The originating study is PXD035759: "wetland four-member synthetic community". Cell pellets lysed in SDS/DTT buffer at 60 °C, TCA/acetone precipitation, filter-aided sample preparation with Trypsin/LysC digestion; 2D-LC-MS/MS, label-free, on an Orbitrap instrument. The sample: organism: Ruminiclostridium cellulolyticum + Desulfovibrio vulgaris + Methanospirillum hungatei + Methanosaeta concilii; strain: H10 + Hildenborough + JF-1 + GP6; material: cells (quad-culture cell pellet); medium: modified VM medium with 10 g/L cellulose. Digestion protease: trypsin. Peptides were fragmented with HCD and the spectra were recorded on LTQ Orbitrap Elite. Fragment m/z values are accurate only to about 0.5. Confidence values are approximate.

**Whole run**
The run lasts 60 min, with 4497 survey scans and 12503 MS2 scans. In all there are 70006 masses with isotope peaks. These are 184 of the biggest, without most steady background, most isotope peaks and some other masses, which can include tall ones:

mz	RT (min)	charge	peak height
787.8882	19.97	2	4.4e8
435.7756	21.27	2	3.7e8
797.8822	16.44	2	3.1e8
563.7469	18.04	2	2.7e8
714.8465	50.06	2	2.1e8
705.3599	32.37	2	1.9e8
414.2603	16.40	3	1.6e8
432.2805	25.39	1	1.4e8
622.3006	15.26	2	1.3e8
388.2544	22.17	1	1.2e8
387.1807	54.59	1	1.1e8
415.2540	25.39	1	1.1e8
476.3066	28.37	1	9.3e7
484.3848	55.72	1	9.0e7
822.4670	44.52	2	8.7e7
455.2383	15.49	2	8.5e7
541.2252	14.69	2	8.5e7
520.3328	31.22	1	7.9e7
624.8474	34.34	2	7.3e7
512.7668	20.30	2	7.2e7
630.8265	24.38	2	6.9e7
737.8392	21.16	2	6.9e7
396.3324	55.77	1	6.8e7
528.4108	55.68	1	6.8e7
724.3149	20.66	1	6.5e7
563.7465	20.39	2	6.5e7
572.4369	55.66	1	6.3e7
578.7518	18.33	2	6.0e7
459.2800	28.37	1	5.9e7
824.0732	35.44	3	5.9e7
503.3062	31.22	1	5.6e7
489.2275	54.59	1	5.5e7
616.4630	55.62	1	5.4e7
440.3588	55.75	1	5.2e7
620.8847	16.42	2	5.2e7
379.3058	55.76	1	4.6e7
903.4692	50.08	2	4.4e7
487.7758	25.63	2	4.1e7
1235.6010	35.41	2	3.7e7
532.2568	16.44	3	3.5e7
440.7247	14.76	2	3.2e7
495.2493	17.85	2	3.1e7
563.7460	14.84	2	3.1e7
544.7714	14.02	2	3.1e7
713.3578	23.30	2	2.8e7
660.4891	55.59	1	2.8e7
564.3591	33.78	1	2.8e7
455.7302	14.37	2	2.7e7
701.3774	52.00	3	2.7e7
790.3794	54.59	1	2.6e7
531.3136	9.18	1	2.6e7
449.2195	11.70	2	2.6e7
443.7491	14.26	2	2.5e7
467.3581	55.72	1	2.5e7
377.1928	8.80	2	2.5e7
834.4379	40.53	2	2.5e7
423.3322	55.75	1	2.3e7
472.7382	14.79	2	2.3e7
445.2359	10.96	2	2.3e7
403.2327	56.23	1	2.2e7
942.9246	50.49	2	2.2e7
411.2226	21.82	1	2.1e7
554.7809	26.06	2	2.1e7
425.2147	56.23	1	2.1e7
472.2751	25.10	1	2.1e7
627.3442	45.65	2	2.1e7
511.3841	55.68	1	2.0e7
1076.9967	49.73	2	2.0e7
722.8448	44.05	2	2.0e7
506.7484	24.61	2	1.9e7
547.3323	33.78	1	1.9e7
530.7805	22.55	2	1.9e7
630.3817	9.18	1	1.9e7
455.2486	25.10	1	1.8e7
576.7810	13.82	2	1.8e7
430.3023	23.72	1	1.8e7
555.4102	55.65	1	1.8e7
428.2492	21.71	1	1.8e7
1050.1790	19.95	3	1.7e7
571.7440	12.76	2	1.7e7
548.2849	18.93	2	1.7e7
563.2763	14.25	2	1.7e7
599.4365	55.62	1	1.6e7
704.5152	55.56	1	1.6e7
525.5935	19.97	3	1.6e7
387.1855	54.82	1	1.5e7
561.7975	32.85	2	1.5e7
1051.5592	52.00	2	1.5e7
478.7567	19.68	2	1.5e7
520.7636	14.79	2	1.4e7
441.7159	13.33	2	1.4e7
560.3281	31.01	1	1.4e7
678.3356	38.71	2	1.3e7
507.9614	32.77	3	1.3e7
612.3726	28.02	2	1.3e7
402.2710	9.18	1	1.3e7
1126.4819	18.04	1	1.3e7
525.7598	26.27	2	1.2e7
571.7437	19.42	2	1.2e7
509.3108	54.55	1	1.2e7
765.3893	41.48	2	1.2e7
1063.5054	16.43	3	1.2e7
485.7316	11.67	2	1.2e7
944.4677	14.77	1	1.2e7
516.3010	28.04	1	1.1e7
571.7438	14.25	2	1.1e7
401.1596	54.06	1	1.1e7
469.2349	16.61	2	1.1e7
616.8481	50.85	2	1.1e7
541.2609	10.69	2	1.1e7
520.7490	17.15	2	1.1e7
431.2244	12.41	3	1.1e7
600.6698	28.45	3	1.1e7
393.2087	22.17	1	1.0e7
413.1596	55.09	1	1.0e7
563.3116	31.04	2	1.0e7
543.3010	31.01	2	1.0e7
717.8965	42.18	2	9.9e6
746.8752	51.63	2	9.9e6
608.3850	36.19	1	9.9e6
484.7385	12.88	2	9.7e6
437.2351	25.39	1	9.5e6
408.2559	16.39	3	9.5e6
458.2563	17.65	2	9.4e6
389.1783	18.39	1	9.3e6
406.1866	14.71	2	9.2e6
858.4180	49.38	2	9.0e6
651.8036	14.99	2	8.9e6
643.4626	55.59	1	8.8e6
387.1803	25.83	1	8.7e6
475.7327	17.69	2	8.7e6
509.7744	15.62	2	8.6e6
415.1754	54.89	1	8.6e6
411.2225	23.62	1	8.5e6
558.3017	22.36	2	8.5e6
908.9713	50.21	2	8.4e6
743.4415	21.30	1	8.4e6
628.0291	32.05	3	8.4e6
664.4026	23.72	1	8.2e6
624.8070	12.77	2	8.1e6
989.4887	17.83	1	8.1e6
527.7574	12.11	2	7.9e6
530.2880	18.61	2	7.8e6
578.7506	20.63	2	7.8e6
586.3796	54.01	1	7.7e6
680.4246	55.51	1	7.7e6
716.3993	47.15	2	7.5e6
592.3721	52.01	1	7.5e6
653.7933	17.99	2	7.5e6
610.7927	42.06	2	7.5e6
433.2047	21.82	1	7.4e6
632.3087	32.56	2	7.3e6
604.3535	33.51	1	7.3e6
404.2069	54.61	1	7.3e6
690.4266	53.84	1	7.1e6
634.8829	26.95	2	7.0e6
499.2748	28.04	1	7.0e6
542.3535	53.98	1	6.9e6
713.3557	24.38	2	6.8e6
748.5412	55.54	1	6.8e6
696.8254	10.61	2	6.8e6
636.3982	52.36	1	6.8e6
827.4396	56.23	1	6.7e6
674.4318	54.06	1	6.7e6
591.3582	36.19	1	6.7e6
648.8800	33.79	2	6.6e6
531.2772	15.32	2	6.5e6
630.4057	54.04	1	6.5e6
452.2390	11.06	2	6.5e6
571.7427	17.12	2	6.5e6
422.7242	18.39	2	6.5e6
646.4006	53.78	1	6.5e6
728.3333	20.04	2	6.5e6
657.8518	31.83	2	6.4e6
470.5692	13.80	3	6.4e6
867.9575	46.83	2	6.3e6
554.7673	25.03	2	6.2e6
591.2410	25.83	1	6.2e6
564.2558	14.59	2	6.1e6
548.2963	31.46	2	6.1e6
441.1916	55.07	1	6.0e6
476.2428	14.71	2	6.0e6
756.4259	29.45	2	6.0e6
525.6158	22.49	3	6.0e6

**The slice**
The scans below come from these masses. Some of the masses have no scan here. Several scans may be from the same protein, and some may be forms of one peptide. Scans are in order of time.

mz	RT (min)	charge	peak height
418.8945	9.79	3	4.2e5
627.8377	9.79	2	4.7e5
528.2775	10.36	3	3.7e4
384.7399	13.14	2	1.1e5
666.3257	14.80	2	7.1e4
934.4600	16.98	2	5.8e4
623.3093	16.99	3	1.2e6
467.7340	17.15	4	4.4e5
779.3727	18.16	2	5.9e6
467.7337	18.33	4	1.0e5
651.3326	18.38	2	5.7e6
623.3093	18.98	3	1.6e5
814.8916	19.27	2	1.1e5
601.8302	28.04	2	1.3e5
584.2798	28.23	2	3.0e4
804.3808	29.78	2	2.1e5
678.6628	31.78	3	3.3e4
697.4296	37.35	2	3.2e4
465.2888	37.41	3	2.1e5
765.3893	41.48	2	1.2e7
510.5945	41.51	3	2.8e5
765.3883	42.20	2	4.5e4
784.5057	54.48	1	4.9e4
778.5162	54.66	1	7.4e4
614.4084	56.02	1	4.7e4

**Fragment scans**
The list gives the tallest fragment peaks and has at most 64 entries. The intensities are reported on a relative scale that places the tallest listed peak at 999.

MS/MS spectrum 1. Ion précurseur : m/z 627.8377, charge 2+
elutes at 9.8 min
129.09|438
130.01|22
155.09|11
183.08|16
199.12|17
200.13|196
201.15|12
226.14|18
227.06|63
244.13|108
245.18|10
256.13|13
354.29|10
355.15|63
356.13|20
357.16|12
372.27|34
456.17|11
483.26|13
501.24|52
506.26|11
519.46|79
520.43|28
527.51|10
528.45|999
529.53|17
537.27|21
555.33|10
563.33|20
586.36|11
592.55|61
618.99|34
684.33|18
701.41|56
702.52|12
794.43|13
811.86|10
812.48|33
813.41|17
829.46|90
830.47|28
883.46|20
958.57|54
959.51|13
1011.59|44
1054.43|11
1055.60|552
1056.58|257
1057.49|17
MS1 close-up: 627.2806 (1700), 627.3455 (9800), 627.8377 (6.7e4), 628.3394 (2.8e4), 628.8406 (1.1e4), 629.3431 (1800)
Assignments:
y2	244.13
y3	372.27
y4	501.24
y6	701.41
y7	829.46
y8	958.57
y9	1055.60
y9²⁺	528.45
y10²⁺	592.55
b2	200.13
b8	883.46
b9	1011.59
y1-H2O	129.09
y2-NH3	227.06
y3-NH3	355.15
y7-NH3	812.48
y9-H2O²⁺	519.46
b5-NH3	537.27
precursor-H2O²⁺	618.99
y3-NH3 13C	356.13
y6 13C	702.52
y7-NH3 13C	813.41
y7 13C	830.47
y8 13C	959.51
y9 13C	1056.58
Leading candidate: AKPEQTVEQPK
P(correct): 99%
Competing matches: none in contention

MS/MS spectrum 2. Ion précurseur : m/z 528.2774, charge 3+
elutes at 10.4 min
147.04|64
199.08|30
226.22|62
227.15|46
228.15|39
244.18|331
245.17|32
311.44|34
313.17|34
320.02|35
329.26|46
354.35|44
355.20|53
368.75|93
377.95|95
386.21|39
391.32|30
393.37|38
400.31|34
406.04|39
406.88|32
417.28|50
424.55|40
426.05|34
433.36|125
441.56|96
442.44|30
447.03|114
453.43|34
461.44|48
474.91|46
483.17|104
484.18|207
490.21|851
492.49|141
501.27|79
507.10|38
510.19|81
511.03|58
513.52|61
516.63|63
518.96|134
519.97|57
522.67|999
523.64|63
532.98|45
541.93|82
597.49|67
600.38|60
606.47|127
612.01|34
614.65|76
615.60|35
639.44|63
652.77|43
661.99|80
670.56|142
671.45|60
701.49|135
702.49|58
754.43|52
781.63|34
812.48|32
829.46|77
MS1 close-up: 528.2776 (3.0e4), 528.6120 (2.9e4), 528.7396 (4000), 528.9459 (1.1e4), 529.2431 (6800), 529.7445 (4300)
Against scan 1, this peptide measures about 328.15 Da heavier. Shared peaks include scan 1's y2, y4, y6 and y7.
Assignments:
y1	147.04
y2	244.18
y4	501.27
y5	600.38
y6	701.49
y7	829.46
y13³⁺	490.21
b3	329.26
b4	400.31
b7	754.43
b7²⁺	377.95
b9²⁺	492.49
b10²⁺	541.93
b11²⁺	606.47
b12²⁺	670.56
y3-NH3	355.20
b7-H2O²⁺	368.75
y4-H2O or b9-H2O²⁺	483.17
precursor-H2O³⁺	522.67
y6 13C	702.49
Leading candidate: N(deam)GRAKPEQTVEQPK
P(correct): 95%
Competing matches: none in contention

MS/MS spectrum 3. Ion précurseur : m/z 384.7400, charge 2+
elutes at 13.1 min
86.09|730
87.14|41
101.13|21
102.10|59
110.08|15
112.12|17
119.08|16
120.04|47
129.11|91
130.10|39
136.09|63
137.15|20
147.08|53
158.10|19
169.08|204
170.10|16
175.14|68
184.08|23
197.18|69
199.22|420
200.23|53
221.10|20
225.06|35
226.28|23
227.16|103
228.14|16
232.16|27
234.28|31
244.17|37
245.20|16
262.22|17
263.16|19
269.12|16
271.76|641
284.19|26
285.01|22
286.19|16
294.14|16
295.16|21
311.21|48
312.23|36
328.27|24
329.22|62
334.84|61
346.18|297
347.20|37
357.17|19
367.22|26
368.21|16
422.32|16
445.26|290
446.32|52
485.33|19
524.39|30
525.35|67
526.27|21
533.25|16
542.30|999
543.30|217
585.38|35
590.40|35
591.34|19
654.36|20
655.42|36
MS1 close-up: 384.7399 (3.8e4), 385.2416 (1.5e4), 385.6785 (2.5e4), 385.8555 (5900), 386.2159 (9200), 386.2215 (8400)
Assignments:
y1	175.14
y2	232.16
y3	346.18
y4	445.26
y5	542.30
y5²⁺	271.76
y6	655.42
b2	227.16
y3-NH3	329.22
y5-NH3	525.35
a2	199.22
y4 13C	446.32
y5-NH3 13C	526.27
y5 13C	543.30
Leading candidate: ILPVNGR
P(correct): 90%
Competing matches: IIPVNGR (prob. 5%)
Leucine and isoleucine cannot be told apart here.

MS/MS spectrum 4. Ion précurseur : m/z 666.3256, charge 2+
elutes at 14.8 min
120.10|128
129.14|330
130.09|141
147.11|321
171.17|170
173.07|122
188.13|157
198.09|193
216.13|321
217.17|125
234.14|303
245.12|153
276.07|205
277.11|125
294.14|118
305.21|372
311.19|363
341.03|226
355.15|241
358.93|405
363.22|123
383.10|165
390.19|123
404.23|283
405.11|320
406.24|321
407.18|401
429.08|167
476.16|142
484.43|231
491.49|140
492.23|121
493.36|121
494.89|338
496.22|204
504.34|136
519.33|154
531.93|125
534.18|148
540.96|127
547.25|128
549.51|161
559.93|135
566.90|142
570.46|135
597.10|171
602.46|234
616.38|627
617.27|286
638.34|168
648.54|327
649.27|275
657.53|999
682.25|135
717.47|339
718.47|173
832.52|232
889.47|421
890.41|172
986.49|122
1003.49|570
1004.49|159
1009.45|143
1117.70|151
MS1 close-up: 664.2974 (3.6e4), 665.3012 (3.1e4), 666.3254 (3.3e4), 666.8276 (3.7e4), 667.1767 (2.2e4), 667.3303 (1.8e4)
Assignments:
y1	147.11
y2	234.14
y3	305.21
y4	404.23
y5	519.33
y6	616.38
y7	717.47
y8	832.52
y9	889.47
y10	1003.49
y12²⁺	602.46
b2	216.13
y1-H2O	129.14
y10-NH3	986.49
b2-H2O	198.09
b3-H2O	311.19
b10-H2O	1009.45
a2	188.13
precursor-H2O²⁺	657.53
y6 13C	617.27
y7 13C	718.47
y9 13C	890.41
y10 13C	1004.49
Leading candidate: QSINGDTPDVASK
P(correct): 99%
Competing matches: none in contention

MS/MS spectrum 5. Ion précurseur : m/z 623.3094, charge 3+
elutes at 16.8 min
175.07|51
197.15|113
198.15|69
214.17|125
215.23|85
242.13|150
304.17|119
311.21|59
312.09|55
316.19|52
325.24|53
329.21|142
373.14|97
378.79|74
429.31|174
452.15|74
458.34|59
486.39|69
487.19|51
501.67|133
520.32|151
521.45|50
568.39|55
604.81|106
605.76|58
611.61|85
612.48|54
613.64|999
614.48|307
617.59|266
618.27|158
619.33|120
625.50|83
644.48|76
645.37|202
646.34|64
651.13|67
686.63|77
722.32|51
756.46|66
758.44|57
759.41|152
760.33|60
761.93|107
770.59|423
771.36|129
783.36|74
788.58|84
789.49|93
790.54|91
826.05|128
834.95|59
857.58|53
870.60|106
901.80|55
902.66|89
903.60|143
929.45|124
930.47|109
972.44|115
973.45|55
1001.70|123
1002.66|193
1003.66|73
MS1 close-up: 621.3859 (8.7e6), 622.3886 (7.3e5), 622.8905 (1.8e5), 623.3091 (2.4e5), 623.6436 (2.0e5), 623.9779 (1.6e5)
Assignments:
y1	175.07
y2	304.17
y4	520.32
y5	619.33
y6	756.46
y6²⁺	378.79
y7²⁺	429.31
y8	972.44
y14²⁺	770.59
y15²⁺	834.95
y16²⁺	870.60
b3	329.21
b6	568.39
b12²⁺	625.50
y15-H2O²⁺	826.05
b3-H2O	311.21
precursor-H2O³⁺	617.59
y4 13C	521.45
y8 13C	973.45
Leading candidate: KAEPAANTIDTHVSEER
P(correct): 99%
Competing matches: none in contention

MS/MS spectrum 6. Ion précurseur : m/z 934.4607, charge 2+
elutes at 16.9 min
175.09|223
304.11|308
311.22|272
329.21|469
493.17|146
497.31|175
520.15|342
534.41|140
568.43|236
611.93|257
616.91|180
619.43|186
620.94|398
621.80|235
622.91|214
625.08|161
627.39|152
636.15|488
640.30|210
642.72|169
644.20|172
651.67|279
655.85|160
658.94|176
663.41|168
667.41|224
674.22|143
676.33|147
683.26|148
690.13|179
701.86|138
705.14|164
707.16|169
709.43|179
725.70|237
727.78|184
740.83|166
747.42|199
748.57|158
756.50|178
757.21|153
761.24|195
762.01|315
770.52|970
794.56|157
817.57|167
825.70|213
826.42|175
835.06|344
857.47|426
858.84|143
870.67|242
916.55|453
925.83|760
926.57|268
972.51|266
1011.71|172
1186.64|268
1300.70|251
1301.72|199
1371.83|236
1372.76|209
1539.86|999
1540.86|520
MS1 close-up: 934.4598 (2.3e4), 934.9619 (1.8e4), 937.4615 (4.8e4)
The same neutral mass as scan 5, at another charge and at about the same time. The peaks in common include scan 5's y2, y4, y5, y6, y8, y14²⁺, y15²⁺ and y16²⁺.
Assignments:
y1	175.09
y2	304.11
y4	520.15
y5	619.43
y6	756.50
y7	857.47
y8	972.51
y10	1186.64
y11	1300.70
y12	1371.83
y14	1539.86
y14²⁺	770.52
y15²⁺	835.06
y16²⁺	870.67
b3	329.21
b5	497.31
b6	568.43
b10	1011.71
b3-H2O	311.22
precursor-H2O²⁺	925.83
y11 13C	1301.72
y12 13C	1372.76
y14 13C	1540.86
Leading candidate: KAEPAANTIDTHVSEER
P(correct): 99%
Competing matches: none in contention

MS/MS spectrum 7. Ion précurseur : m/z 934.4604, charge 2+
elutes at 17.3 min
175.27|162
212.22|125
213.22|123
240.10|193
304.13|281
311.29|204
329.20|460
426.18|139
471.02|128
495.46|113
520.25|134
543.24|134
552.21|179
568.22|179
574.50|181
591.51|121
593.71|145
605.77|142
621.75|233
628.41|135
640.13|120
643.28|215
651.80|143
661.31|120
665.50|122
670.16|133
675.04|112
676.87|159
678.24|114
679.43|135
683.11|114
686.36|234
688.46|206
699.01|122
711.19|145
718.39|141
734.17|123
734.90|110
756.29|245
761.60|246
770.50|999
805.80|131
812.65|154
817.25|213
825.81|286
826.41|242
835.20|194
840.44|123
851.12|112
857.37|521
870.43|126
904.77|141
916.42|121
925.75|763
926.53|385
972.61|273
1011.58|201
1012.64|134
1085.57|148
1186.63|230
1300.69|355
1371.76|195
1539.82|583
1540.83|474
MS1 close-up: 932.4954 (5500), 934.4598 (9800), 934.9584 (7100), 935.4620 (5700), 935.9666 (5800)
The same neutral mass as scan 5, in a different charge state and at about the same time. The peaks in common include scan 5's y1, y2, y4, y6, y8, y14²⁺, y15²⁺ and y16²⁺.
Assignments:
y1	175.27
y2	304.13
y4	520.25
y6	756.29
y7	857.37
y8	972.61
y9	1085.57
y9²⁺	543.24
y10	1186.63
y11	1300.69
y12	1371.76
y12²⁺	686.36
y14	1539.82
y14²⁺	770.50
y15²⁺	835.20
y16²⁺	870.43
b3	329.20
b4	426.18
b6	568.22
b10	1011.58
b13²⁺	675.04
b14²⁺	718.39
y7-NH3	840.44
b3-H2O	311.29
precursor-H2O²⁺	925.75
b10 13C	1012.64
y14 13C	1540.83
Leading candidate: KAEPAANTIDTHVSEER
P(correct): 99%
Competing matches: none in contention

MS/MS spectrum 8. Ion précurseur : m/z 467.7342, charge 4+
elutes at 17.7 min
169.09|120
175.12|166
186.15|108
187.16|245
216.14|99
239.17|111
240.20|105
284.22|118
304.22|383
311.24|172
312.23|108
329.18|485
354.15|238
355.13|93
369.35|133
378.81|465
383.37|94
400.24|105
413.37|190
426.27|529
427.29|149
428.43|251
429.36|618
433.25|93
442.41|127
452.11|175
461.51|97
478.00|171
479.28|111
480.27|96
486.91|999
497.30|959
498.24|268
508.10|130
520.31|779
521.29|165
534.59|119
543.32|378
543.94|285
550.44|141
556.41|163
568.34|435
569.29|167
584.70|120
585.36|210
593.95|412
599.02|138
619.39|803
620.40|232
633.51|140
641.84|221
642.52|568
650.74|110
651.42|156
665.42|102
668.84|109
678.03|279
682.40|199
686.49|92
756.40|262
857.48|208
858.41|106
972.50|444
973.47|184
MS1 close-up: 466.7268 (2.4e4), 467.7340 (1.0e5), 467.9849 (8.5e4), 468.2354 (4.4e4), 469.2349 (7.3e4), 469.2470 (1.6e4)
Same neutral mass as scan 6, in a different charge state. The peaks in common include that scan's b6, y1, y2, y4, y5, y6, y7 and y8.
Assignments:
y1	175.12
y2	304.22
y3	433.25
y4	520.31
y5	619.39
y6	756.40
y6²⁺	378.81
y7	857.48
y7²⁺	429.36
y8	972.50
y8²⁺	486.91
y9²⁺	543.32
y10²⁺	593.95
y12²⁺	686.49
b3	329.18
b4	426.27
b5	497.30
b6	568.34
b7	682.40
b3-H2O	311.24
b8-H2O²⁺	383.37
b4 13C	427.29
b5 13C	498.24
y4 13C	521.29
b6 13C	569.29
y5 13C	620.40
y7 13C	858.41
y8 13C	973.47
Leading candidate: KAEPAANTIDTHVSEER
P(correct): 99%
Competing matches: none in contention

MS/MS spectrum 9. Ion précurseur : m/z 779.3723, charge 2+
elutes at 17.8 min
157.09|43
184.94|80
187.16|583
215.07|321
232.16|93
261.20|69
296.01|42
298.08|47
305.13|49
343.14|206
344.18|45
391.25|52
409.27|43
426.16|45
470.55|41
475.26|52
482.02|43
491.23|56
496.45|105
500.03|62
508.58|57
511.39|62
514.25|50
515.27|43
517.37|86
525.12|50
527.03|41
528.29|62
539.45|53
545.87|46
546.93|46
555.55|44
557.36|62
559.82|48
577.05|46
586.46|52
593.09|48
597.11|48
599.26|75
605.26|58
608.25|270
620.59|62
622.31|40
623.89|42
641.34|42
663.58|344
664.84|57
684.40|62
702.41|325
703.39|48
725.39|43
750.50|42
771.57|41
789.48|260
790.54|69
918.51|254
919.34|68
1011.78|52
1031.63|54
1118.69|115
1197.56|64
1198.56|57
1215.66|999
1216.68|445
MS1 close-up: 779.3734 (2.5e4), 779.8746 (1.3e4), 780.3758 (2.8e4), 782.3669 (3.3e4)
Assignments:
y2	261.20
y4	491.23
y5	605.26
y6	702.41
y7	789.48
y8	918.51
y9	1031.63
y10	1118.69
y10²⁺	559.82
y11	1215.66
y11²⁺	608.25
b2	215.07
b3	343.14
y6-H2O	684.40
y11-H2O	1197.56
y12-H2O²⁺	663.58
b6-H2O	622.31
a2	187.16
y6 13C	703.39
y7 13C	790.54
y8 13C	919.34
y11 13C	1216.68
Leading candidate: DVQPSIESPNTENK
P(correct): 99%
Competing matches: none in contention

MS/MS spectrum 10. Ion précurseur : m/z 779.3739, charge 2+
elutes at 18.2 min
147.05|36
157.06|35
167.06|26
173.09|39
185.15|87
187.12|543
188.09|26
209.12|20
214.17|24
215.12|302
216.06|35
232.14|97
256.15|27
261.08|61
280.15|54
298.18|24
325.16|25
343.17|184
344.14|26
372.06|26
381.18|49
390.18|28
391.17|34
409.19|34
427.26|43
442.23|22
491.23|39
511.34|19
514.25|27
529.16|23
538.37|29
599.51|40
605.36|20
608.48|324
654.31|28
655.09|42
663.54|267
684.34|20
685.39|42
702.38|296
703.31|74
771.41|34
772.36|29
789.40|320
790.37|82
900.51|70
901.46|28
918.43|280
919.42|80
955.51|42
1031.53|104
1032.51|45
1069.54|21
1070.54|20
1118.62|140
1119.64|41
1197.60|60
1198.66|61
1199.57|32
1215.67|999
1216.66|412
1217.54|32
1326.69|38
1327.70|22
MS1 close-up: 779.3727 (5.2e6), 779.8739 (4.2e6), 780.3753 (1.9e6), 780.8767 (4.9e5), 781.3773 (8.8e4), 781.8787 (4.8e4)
The same precursor as scan 9 and at about the same time. Recurring here: that scan's y5, y6, y7, y8, y9, y10, y11 and y11²⁺.
Assignments:
y1	147.05
y2	261.08
y3	390.18
y4	491.23
y5	605.36
y6	702.38
y7	789.40
y8	918.43
y9	1031.53
y10	1118.62
y11	1215.67
y11²⁺	608.48
b2	215.12
b3	343.17
y6-H2O	684.34
y6-NH3	685.39
y7-H2O	771.41
y8-H2O	900.51
y11-H2O	1197.60
y11-NH3	1198.66
y12-NH3	1326.69
y12-H2O²⁺	663.54
b3-H2O	325.16
a2	187.12
y6 13C	703.31
y7 13C	790.37
y8 13C	919.42
y9 13C	1032.51
y10 13C	1119.64
y11-NH3 13C	1199.57
y11 13C	1216.66
y12-NH3 13C	1327.70
Leading candidate: DVQPSIESPNTENK
P(correct): 99%
Competing matches: none in contention

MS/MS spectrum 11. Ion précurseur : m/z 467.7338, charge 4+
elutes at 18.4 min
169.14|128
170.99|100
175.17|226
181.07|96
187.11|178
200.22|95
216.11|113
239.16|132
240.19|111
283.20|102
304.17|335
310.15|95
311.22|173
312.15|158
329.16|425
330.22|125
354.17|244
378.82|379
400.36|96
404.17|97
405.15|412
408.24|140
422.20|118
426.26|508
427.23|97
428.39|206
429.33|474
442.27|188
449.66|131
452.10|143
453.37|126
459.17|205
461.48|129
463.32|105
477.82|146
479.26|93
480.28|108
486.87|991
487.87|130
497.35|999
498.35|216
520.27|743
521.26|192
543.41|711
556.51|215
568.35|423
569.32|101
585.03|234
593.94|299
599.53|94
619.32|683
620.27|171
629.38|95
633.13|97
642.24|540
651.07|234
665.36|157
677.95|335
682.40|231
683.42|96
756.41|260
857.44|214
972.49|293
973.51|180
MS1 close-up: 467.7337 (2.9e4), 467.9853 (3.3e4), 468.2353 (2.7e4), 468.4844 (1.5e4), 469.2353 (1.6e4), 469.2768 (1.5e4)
Same neutral mass as scan 7, in a different charge state. Shared peaks include scan 7's b6, y1, y2, y4, y6, y7, y8 and y9²⁺.
Assignments:
y1	175.17
y2	304.17
y4	520.27
y5	619.32
y5²⁺	310.15
y6	756.41
y6²⁺	378.82
y7	857.44
y7²⁺	429.33
y8	972.49
y8²⁺	486.87
y9²⁺	543.41
y10²⁺	593.94
y11²⁺	651.07
b2	200.22
b3	329.16
b4	426.26
b5	497.35
b6	568.35
b7	682.40
b3-H2O	311.22
b4-H2O	408.24
b5-NH3	480.28
b7-NH3	665.36
precursor-H2O⁴⁺	463.32
b4 13C	427.23
b5 13C	498.35
y4 13C	521.26
b6 13C	569.32
y5 13C	620.27
b7 13C	683.42
y8 13C	973.51
Leading candidate: KAEPAANTIDTHVSEER
P(correct): 99%
Competing matches: none in contention

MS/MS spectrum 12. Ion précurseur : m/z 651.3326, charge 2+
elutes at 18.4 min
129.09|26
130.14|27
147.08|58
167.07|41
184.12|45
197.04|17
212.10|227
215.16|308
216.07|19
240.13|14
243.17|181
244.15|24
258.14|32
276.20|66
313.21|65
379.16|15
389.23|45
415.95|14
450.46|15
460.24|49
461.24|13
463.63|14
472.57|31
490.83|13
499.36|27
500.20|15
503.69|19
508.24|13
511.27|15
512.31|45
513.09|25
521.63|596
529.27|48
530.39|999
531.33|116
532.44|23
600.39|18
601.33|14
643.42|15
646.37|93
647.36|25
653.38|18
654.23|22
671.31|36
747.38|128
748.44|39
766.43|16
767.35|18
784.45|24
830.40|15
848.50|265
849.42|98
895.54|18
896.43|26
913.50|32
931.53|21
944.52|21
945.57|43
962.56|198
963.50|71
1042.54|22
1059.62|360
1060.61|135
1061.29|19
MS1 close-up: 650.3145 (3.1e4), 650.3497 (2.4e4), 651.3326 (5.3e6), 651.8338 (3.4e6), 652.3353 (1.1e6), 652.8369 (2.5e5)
Assignments:
y1	147.08
y2	276.20
y3	389.23
y4	460.24
y5	531.33
y6	646.37
y7	747.38
y8	848.50
y9	962.56
y10	1059.62
y10²⁺	530.39
b2	243.17
b9	913.50
y1-H2O	129.09
y1-NH3	130.14
y2-H2O	258.14
y9-H2O	944.52
y9-NH3	945.57
y10-NH3	1042.54
b9-NH3	896.43
a2	215.16
y4 13C	461.24
y5 13C	532.44
y6 13C	647.36
y7 13C	748.44
y8 13C	849.42
y9 13C	963.50
y10 13C	1060.61
Leading candidate: LEPNTTDAALEK
P(correct): 99%
Competing matches: none in contention

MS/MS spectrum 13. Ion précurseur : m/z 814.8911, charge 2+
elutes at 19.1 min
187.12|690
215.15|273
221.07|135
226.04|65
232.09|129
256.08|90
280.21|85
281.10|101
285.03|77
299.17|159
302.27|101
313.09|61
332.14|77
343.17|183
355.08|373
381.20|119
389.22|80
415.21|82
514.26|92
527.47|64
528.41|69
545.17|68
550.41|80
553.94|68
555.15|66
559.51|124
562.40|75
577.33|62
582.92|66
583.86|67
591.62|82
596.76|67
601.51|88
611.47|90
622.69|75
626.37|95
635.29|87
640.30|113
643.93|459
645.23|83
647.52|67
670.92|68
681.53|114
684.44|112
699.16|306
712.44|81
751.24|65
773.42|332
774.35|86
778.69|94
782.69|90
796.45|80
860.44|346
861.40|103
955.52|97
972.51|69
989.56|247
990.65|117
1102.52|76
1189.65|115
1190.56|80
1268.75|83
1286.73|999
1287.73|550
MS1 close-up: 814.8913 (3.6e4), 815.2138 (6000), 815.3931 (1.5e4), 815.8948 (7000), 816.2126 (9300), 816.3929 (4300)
Against scan 10, this peptide measures about 71.03 Da heavier. Recurring here: that scan's b2 and b3. Moved by the same mass: scan 10's y2 to 332.14 (y3 here), y4 to 562.40 (y5 here), y6 to 773.42 (y7 here), y7 to 860.44 (y8 here), y8 to 989.56 (y9 here).
Assignments:
y3	332.14
y5	562.40
y7	773.42
y8	860.44
y9	989.56
y10	1102.52
y11	1189.65
y12	1286.73
y12²⁺	643.93
b2	215.15
b3	343.17
b5	527.47
b6	640.30
y9-NH3	972.51
a2	187.12
y7 13C	774.35
y8 13C	861.40
y9 13C	990.65
y11 13C	1190.56
y12 13C	1287.73
Leading candidate: DVQPSIESPNTENKA
P(correct): 99%
Competing matches: none in contention

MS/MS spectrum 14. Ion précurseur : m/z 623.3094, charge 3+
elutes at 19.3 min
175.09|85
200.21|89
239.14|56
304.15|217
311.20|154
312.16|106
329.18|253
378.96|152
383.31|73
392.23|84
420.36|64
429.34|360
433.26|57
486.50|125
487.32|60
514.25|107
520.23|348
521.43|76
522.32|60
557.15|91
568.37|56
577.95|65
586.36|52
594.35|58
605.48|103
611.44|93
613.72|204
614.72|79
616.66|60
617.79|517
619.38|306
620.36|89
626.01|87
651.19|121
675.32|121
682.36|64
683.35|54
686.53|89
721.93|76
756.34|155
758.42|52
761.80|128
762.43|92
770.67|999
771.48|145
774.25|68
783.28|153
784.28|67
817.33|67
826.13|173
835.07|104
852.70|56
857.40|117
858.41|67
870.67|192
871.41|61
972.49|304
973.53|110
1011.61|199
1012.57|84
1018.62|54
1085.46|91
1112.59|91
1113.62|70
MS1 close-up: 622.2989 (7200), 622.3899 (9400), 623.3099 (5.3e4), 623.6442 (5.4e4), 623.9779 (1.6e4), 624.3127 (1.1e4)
Same precursor as scan 5, but 2 min later. The peaks in common include that scan's y5, y6, y6²⁺, y7²⁺, y8, y14²⁺, y15²⁺ and y16²⁺.
Assignments:
y1	175.09
y2	304.15
y3	433.26
y4	520.23
y5	619.38
y6	756.34
y6²⁺	378.96
y7	857.40
y7²⁺	429.34
y8	972.49
y9	1085.46
y11²⁺	651.19
y12²⁺	686.53
y13²⁺	721.93
y14²⁺	770.67
y14³⁺	514.25
y15²⁺	835.07
y16²⁺	870.67
b2	200.21
b3	329.18
b6	568.37
b7	682.36
b8²⁺	392.23
b10	1011.61
b11	1112.59
b13²⁺	675.32
b3-H2O	311.20
b8-H2O²⁺	383.31
y15³⁺ or b11²⁺	557.15
b8 or b15²⁺	783.28
y4 13C	521.43
y5 13C	620.36
y7 13C	858.41
y8 13C	973.53
b10 13C	1012.57
b11 13C	1113.62
Leading candidate: KAEPAANTIDTHVSEER
P(correct): 99%
Competing matches: none in contention

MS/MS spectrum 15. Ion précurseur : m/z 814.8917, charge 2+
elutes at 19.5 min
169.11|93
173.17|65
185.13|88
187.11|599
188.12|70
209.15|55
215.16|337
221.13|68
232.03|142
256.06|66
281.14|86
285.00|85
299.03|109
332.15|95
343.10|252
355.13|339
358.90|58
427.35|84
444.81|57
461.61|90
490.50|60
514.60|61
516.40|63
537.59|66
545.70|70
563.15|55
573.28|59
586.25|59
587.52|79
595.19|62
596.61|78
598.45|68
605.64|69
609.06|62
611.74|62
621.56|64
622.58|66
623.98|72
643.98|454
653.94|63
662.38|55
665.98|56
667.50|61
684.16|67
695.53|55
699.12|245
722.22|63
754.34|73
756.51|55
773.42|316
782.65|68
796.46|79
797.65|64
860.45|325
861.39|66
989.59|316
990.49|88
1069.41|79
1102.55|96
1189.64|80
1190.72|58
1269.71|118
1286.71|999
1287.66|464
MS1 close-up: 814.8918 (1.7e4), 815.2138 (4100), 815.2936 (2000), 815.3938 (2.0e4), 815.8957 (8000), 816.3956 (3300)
Same precursor as scan 13 and at about the same time. Recurring here: that scan's y3, y7, y8, y9, y10, y11, y12 and y12²⁺.
Assignments:
y3	332.15
y7	773.42
y8	860.45
y9	989.59
y10	1102.55
y11	1189.64
y12	1286.71
y12²⁺	643.98
b2	215.16
b3	343.10
y13-H2O²⁺	699.12
a2	187.11
y12-NH3 or a12	1269.71
y8 13C	861.39
y9 13C	990.49
y11 13C	1190.72
y12 13C	1287.66
Leading candidate: DVQPSIESPNTENKA
P(correct): 99%
Competing matches: none in contention

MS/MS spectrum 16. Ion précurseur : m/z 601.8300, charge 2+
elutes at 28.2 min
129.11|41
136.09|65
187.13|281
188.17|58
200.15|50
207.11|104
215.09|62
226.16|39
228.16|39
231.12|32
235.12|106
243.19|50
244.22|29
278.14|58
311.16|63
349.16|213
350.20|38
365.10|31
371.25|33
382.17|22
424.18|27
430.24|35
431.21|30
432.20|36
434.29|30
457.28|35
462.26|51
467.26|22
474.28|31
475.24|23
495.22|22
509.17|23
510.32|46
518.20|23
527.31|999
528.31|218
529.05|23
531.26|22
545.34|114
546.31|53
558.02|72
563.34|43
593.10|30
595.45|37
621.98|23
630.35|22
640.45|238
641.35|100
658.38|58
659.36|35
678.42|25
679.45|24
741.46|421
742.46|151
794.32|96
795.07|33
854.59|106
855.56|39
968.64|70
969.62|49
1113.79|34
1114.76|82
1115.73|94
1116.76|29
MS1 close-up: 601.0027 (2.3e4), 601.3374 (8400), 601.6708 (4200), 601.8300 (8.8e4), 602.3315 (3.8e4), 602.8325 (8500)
Assignments:
y4	430.24
y5	527.31
y6	640.45
y7	741.46
y7²⁺	371.25
y8	854.59
y9	968.64
b2	235.12
b3	349.16
b4	462.26
b5	563.34
y2-NH3	215.09
y5-NH3	510.32
b5-H2O	545.34
b6-H2O	658.38
a2	207.11
a4	434.29
imm. Y	136.09
b3 13C	350.20
y5 13C	528.31
y6 13C	641.35
y7 13C	742.46
y8 13C	855.56
y9 13C	969.62
Leading candidate: AYNLTIPPTGR
P(correct): 99%
Competing matches: none in contention

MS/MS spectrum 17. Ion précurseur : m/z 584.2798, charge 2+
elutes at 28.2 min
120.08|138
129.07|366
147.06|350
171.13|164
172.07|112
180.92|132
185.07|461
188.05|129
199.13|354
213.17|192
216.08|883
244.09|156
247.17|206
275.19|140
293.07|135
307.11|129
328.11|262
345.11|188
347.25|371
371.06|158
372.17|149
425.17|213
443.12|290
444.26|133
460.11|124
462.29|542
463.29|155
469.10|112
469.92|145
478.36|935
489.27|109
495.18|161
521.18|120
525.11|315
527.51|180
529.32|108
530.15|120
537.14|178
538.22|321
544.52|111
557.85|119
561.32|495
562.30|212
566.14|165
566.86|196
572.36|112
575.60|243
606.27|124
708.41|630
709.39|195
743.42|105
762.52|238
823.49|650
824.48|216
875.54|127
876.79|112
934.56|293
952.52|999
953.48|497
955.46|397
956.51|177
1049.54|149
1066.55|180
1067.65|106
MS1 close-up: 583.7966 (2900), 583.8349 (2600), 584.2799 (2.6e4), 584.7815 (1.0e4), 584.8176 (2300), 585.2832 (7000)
Assignments:
y1	147.06
y3	347.25
y4	462.29
y5	561.32
y6	708.41
y7	823.49
y8	952.52
y9	1066.55
b2	216.08
b3	345.11
b4	460.11
y1-H2O	129.07
y9-NH3	1049.54
b2-NH3	199.13
b3-NH3	328.11
b4-NH3	443.12
a2	188.05
imm. F	120.08
y4 13C	463.29
y5 13C	562.30
y6 13C	709.39
y7 13C	824.48
y8 13C	953.48
y9 13C	1067.65
Leading candidate: TNEDFVN(deam)SIK
P(correct): 99%
Competing matches: none in contention

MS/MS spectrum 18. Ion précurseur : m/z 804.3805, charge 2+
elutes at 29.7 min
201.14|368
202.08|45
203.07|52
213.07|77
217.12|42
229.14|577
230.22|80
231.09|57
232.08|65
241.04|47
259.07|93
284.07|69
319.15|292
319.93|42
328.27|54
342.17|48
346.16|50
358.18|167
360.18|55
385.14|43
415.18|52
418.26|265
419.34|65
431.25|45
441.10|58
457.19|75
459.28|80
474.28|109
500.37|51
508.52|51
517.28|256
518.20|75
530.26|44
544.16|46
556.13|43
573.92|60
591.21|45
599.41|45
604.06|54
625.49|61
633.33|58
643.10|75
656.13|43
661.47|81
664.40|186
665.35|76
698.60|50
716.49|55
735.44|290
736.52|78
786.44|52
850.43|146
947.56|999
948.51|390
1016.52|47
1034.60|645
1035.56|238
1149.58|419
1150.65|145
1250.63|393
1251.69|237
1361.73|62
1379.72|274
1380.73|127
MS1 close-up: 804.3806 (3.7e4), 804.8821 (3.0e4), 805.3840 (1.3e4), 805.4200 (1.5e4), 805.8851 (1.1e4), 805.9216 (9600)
Assignments:
y2	232.08
y3	319.15
y4	418.26
y5	517.28
y6	664.40
y7	735.44
y8	850.43
y9	947.56
y9²⁺	474.28
y10	1034.60
y11	1149.58
y12	1250.63
y13	1379.72
b2	229.14
b3	358.18
b4	459.28
b6	661.47
y5-NH3	500.37
y10-H2O	1016.52
y13-H2O	1361.73
a2	201.14
a4	431.25
a6	633.33
y4 13C	419.34
y5 13C	518.20
y6 13C	665.35
y7 13C	736.52
y9 13C	948.51
y10 13C	1035.56
y11 13C	1150.65
y12 13C	1251.69
y13 13C	1380.73
Leading candidate: VEETDSPDAFVVSGR
P(correct): 99%
Competing matches: none in contention

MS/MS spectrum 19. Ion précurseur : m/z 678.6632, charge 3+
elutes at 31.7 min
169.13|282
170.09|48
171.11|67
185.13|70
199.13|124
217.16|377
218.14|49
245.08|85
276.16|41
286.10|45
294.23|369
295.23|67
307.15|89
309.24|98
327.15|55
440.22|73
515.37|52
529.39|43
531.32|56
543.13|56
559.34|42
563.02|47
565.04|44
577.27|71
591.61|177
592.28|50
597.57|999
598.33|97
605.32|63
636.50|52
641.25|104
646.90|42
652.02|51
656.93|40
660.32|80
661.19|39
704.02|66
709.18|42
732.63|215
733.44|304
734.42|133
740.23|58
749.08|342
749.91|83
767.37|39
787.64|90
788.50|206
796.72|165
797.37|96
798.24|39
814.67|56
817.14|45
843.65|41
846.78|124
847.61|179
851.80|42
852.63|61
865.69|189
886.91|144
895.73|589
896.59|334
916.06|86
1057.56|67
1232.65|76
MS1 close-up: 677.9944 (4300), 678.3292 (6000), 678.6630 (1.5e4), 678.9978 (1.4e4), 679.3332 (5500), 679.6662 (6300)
Assignments:
y2	294.23
y6	636.50
y7	733.44
y11	1232.65
y12²⁺	660.32
y13²⁺	704.02
y14²⁺	732.63
y15²⁺	796.72
y16²⁺	846.78
y17²⁺	895.73
y17³⁺	597.57
y18³⁺	641.25
b2	245.08
y2-H2O	276.16
y15-H2O²⁺	787.64
a2	217.16
y17-NH3²⁺ or y17-H2O²⁺	886.91
y7 13C	734.42
Leading candidate: IMPTQGSSFTNHPGVADFK
P(correct): 99%
Competing matches: none in contention

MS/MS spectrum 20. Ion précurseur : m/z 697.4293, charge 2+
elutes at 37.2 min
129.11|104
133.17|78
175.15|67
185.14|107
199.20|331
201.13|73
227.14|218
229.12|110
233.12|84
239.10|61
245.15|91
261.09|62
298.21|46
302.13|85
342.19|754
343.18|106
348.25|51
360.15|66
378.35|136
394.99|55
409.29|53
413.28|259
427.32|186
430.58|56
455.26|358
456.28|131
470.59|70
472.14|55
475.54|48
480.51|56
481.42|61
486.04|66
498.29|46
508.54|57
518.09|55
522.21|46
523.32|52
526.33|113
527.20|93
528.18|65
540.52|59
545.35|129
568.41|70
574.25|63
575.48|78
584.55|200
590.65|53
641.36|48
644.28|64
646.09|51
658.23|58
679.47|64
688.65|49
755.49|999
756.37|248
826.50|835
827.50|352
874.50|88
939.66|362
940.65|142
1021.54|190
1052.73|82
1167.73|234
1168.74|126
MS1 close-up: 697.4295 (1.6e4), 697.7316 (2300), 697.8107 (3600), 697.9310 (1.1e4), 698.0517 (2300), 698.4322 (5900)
Assignments:
y1	175.15
y3	360.15
y5	545.35
y7	755.49
y7²⁺	378.35
y8	826.50
y9	939.66
y10	1052.73
y11	1167.73
y11²⁺	584.55
b2	227.14
b3	342.19
b4	455.26
b5	568.41
y6-NH3	641.36
a2	199.20
a4	427.32
a5	540.52
b4 13C	456.28
y7 13C	756.37
y8 13C	827.50
y9 13C	940.65
y11 13C	1168.74
Leading candidate: LIDLIAPIGKGQR
P(correct): 99%
Competing matches: none in contention

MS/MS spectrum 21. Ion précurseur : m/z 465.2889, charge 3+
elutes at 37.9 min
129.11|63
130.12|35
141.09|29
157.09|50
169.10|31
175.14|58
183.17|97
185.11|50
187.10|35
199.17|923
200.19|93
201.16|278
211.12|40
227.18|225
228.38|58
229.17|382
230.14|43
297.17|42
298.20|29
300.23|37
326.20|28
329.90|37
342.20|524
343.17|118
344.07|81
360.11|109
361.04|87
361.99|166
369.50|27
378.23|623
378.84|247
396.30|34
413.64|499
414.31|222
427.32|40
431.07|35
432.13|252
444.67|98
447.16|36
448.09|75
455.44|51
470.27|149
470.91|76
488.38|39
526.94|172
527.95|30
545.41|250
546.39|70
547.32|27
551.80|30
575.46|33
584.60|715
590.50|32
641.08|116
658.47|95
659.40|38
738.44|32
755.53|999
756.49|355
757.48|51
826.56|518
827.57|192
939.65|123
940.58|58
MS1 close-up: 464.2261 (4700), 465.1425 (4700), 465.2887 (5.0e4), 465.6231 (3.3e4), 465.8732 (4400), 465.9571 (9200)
Same neutral mass as scan 20, in a different charge state. Shared peaks include scan 20's b4, y1, y5, y7, y7²⁺, y8, y9 and y11²⁺.
Assignments:
y1	175.14
y4	488.38
y5	545.41
y6	658.47
y6²⁺	329.90
y7	755.53
y7²⁺	378.23
y8	826.56
y8²⁺	413.64
y9	939.65
y10²⁺	526.94
y11²⁺	584.60
y12²⁺	641.08
b2	227.18
b3	342.20
b4	455.44
y7-NH3	738.44
a2	199.17
y3 or b7-H2O²⁺	360.11
y9²⁺ or y4-H2O	470.27
y6 13C	659.40
y7 13C	756.49
y8 13C	827.57
y9 13C	940.58
Leading candidate: LIDLIAPIGKGQR
P(correct): 99%
Competing matches: none in contention

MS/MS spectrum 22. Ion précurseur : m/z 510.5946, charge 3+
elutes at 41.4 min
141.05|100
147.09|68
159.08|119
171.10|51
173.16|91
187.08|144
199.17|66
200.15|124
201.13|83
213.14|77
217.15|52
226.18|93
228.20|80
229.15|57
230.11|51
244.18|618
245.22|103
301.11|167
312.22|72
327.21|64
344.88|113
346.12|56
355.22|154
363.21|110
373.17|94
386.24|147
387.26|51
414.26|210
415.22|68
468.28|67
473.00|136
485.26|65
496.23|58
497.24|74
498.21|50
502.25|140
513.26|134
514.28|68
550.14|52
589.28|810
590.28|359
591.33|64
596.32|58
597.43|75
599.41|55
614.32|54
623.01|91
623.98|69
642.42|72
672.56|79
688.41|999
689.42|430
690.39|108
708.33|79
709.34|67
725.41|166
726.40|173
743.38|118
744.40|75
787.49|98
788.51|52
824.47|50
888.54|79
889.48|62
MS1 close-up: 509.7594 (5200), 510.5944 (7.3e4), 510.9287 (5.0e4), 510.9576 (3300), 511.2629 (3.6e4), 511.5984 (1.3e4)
Assignments:
y1	147.09
y2	244.18
y3	373.17
y4	502.25
y5	589.28
y6	688.41
y6²⁺	344.88
y7	787.49
y8	888.54
y12²⁺	672.56
b2	187.08
b3	301.11
b4	414.26
b5	513.26
b6	642.42
b7	743.38
y2-H2O	226.18
y3-H2O	355.22
b5-NH3	496.23
b7-H2O²⁺	363.21
a2	159.08
a4	386.24
a6	614.32
b4 13C	415.22
y5 13C	590.28
y6 13C	689.42
y7 13C	788.51
Leading candidate: ADNIVETVVSEEPK
P(correct): 99%
Competing matches: none in contention

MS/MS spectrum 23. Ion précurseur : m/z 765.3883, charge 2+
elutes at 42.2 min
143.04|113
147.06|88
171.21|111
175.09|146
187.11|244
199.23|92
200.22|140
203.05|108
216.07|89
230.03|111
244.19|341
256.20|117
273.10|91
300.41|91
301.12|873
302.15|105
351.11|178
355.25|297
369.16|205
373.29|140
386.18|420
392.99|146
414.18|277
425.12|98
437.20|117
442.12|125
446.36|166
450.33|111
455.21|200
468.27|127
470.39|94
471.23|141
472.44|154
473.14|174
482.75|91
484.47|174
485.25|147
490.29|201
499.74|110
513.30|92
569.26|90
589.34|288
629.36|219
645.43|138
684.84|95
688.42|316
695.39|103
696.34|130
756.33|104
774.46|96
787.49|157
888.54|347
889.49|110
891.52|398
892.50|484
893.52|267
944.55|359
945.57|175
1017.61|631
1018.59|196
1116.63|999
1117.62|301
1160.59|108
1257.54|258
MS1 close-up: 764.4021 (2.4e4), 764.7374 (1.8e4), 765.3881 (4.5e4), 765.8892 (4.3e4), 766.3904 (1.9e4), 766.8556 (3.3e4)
The same neutral mass as scan 22, at another charge. Shared peaks include that scan's b5, y1, y2, y3, y5, y6, y7 and y8.
Assignments:
y1	147.06
y2	244.19
y3	373.29
y5	589.34
y6	688.42
y7	787.49
y8	888.54
y9	1017.61
y10	1116.63
b2	187.11
b3	301.12
b4	414.18
b5	513.30
y3-H2O	355.25
a3	273.10
a4	386.18
precursor-H2O²⁺	756.33
y8 13C	889.49
y9 13C	1018.59
y10 13C	1117.62
Leading candidate: ADNIVETVVSEEPK
P(correct): 99%
Competing matches: none in contention

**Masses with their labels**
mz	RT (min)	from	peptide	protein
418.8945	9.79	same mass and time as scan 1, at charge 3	AKPEQTVEQPK	rho
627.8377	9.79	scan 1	AKPEQTVEQPK	rho
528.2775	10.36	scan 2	N(deam)GRAKPEQTVEQPK	rho
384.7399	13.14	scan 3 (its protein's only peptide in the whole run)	ILPVNGR	Uncharacterized protein (B8I4K6) (rests on one peptide)
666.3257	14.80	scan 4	QSINGDTPDVASK	rho
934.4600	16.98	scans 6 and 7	KAEPAANTIDTHVSEER	rho
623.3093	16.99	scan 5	KAEPAANTIDTHVSEER	rho
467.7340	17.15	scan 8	KAEPAANTIDTHVSEER	rho
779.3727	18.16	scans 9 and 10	DVQPSIESPNTENK	rho
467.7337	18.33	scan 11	KAEPAANTIDTHVSEER	rho
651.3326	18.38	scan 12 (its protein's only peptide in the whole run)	LEPNTTDAALEK	Desulfoferrodoxin (B8I299) (rests on one peptide)
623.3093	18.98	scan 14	KAEPAANTIDTHVSEER	rho
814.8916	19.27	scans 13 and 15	DVQPSIESPNTENKA	rho
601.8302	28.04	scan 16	AYNLTIPPTGR	rho
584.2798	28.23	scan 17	TNEDFVN(deam)SIK	rho
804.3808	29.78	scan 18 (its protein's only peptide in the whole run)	VEETDSPDAFVVSGR	bipA (rests on one peptide)
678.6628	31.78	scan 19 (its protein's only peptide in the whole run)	IMPTQGSSFTNHPGVADFK	cellulase (B8I0L2) (rests on one peptide)
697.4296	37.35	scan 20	LIDLIAPIGKGQR	rho
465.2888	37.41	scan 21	LIDLIAPIGKGQR	rho
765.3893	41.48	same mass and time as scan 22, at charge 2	ADNIVETVVSEEPK	rho
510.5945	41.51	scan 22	ADNIVETVVSEEPK	rho
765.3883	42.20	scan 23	ADNIVETVVSEEPK	rho
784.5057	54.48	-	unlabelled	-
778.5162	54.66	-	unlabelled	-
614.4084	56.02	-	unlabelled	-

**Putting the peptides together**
- Scans 1, 2, 4, 5, 6, 7, 8, 9, 10, 11, 13, 14, 15, 16, 17, 20, 21, 22 and 23: 10 peptides of Transcription termination factor Rho (rho, B8I1N0). These scans cover residues 47-77, 167-181, 206-219, 382-394, 423-435, 535-545 and 670-679 of its 690 residues.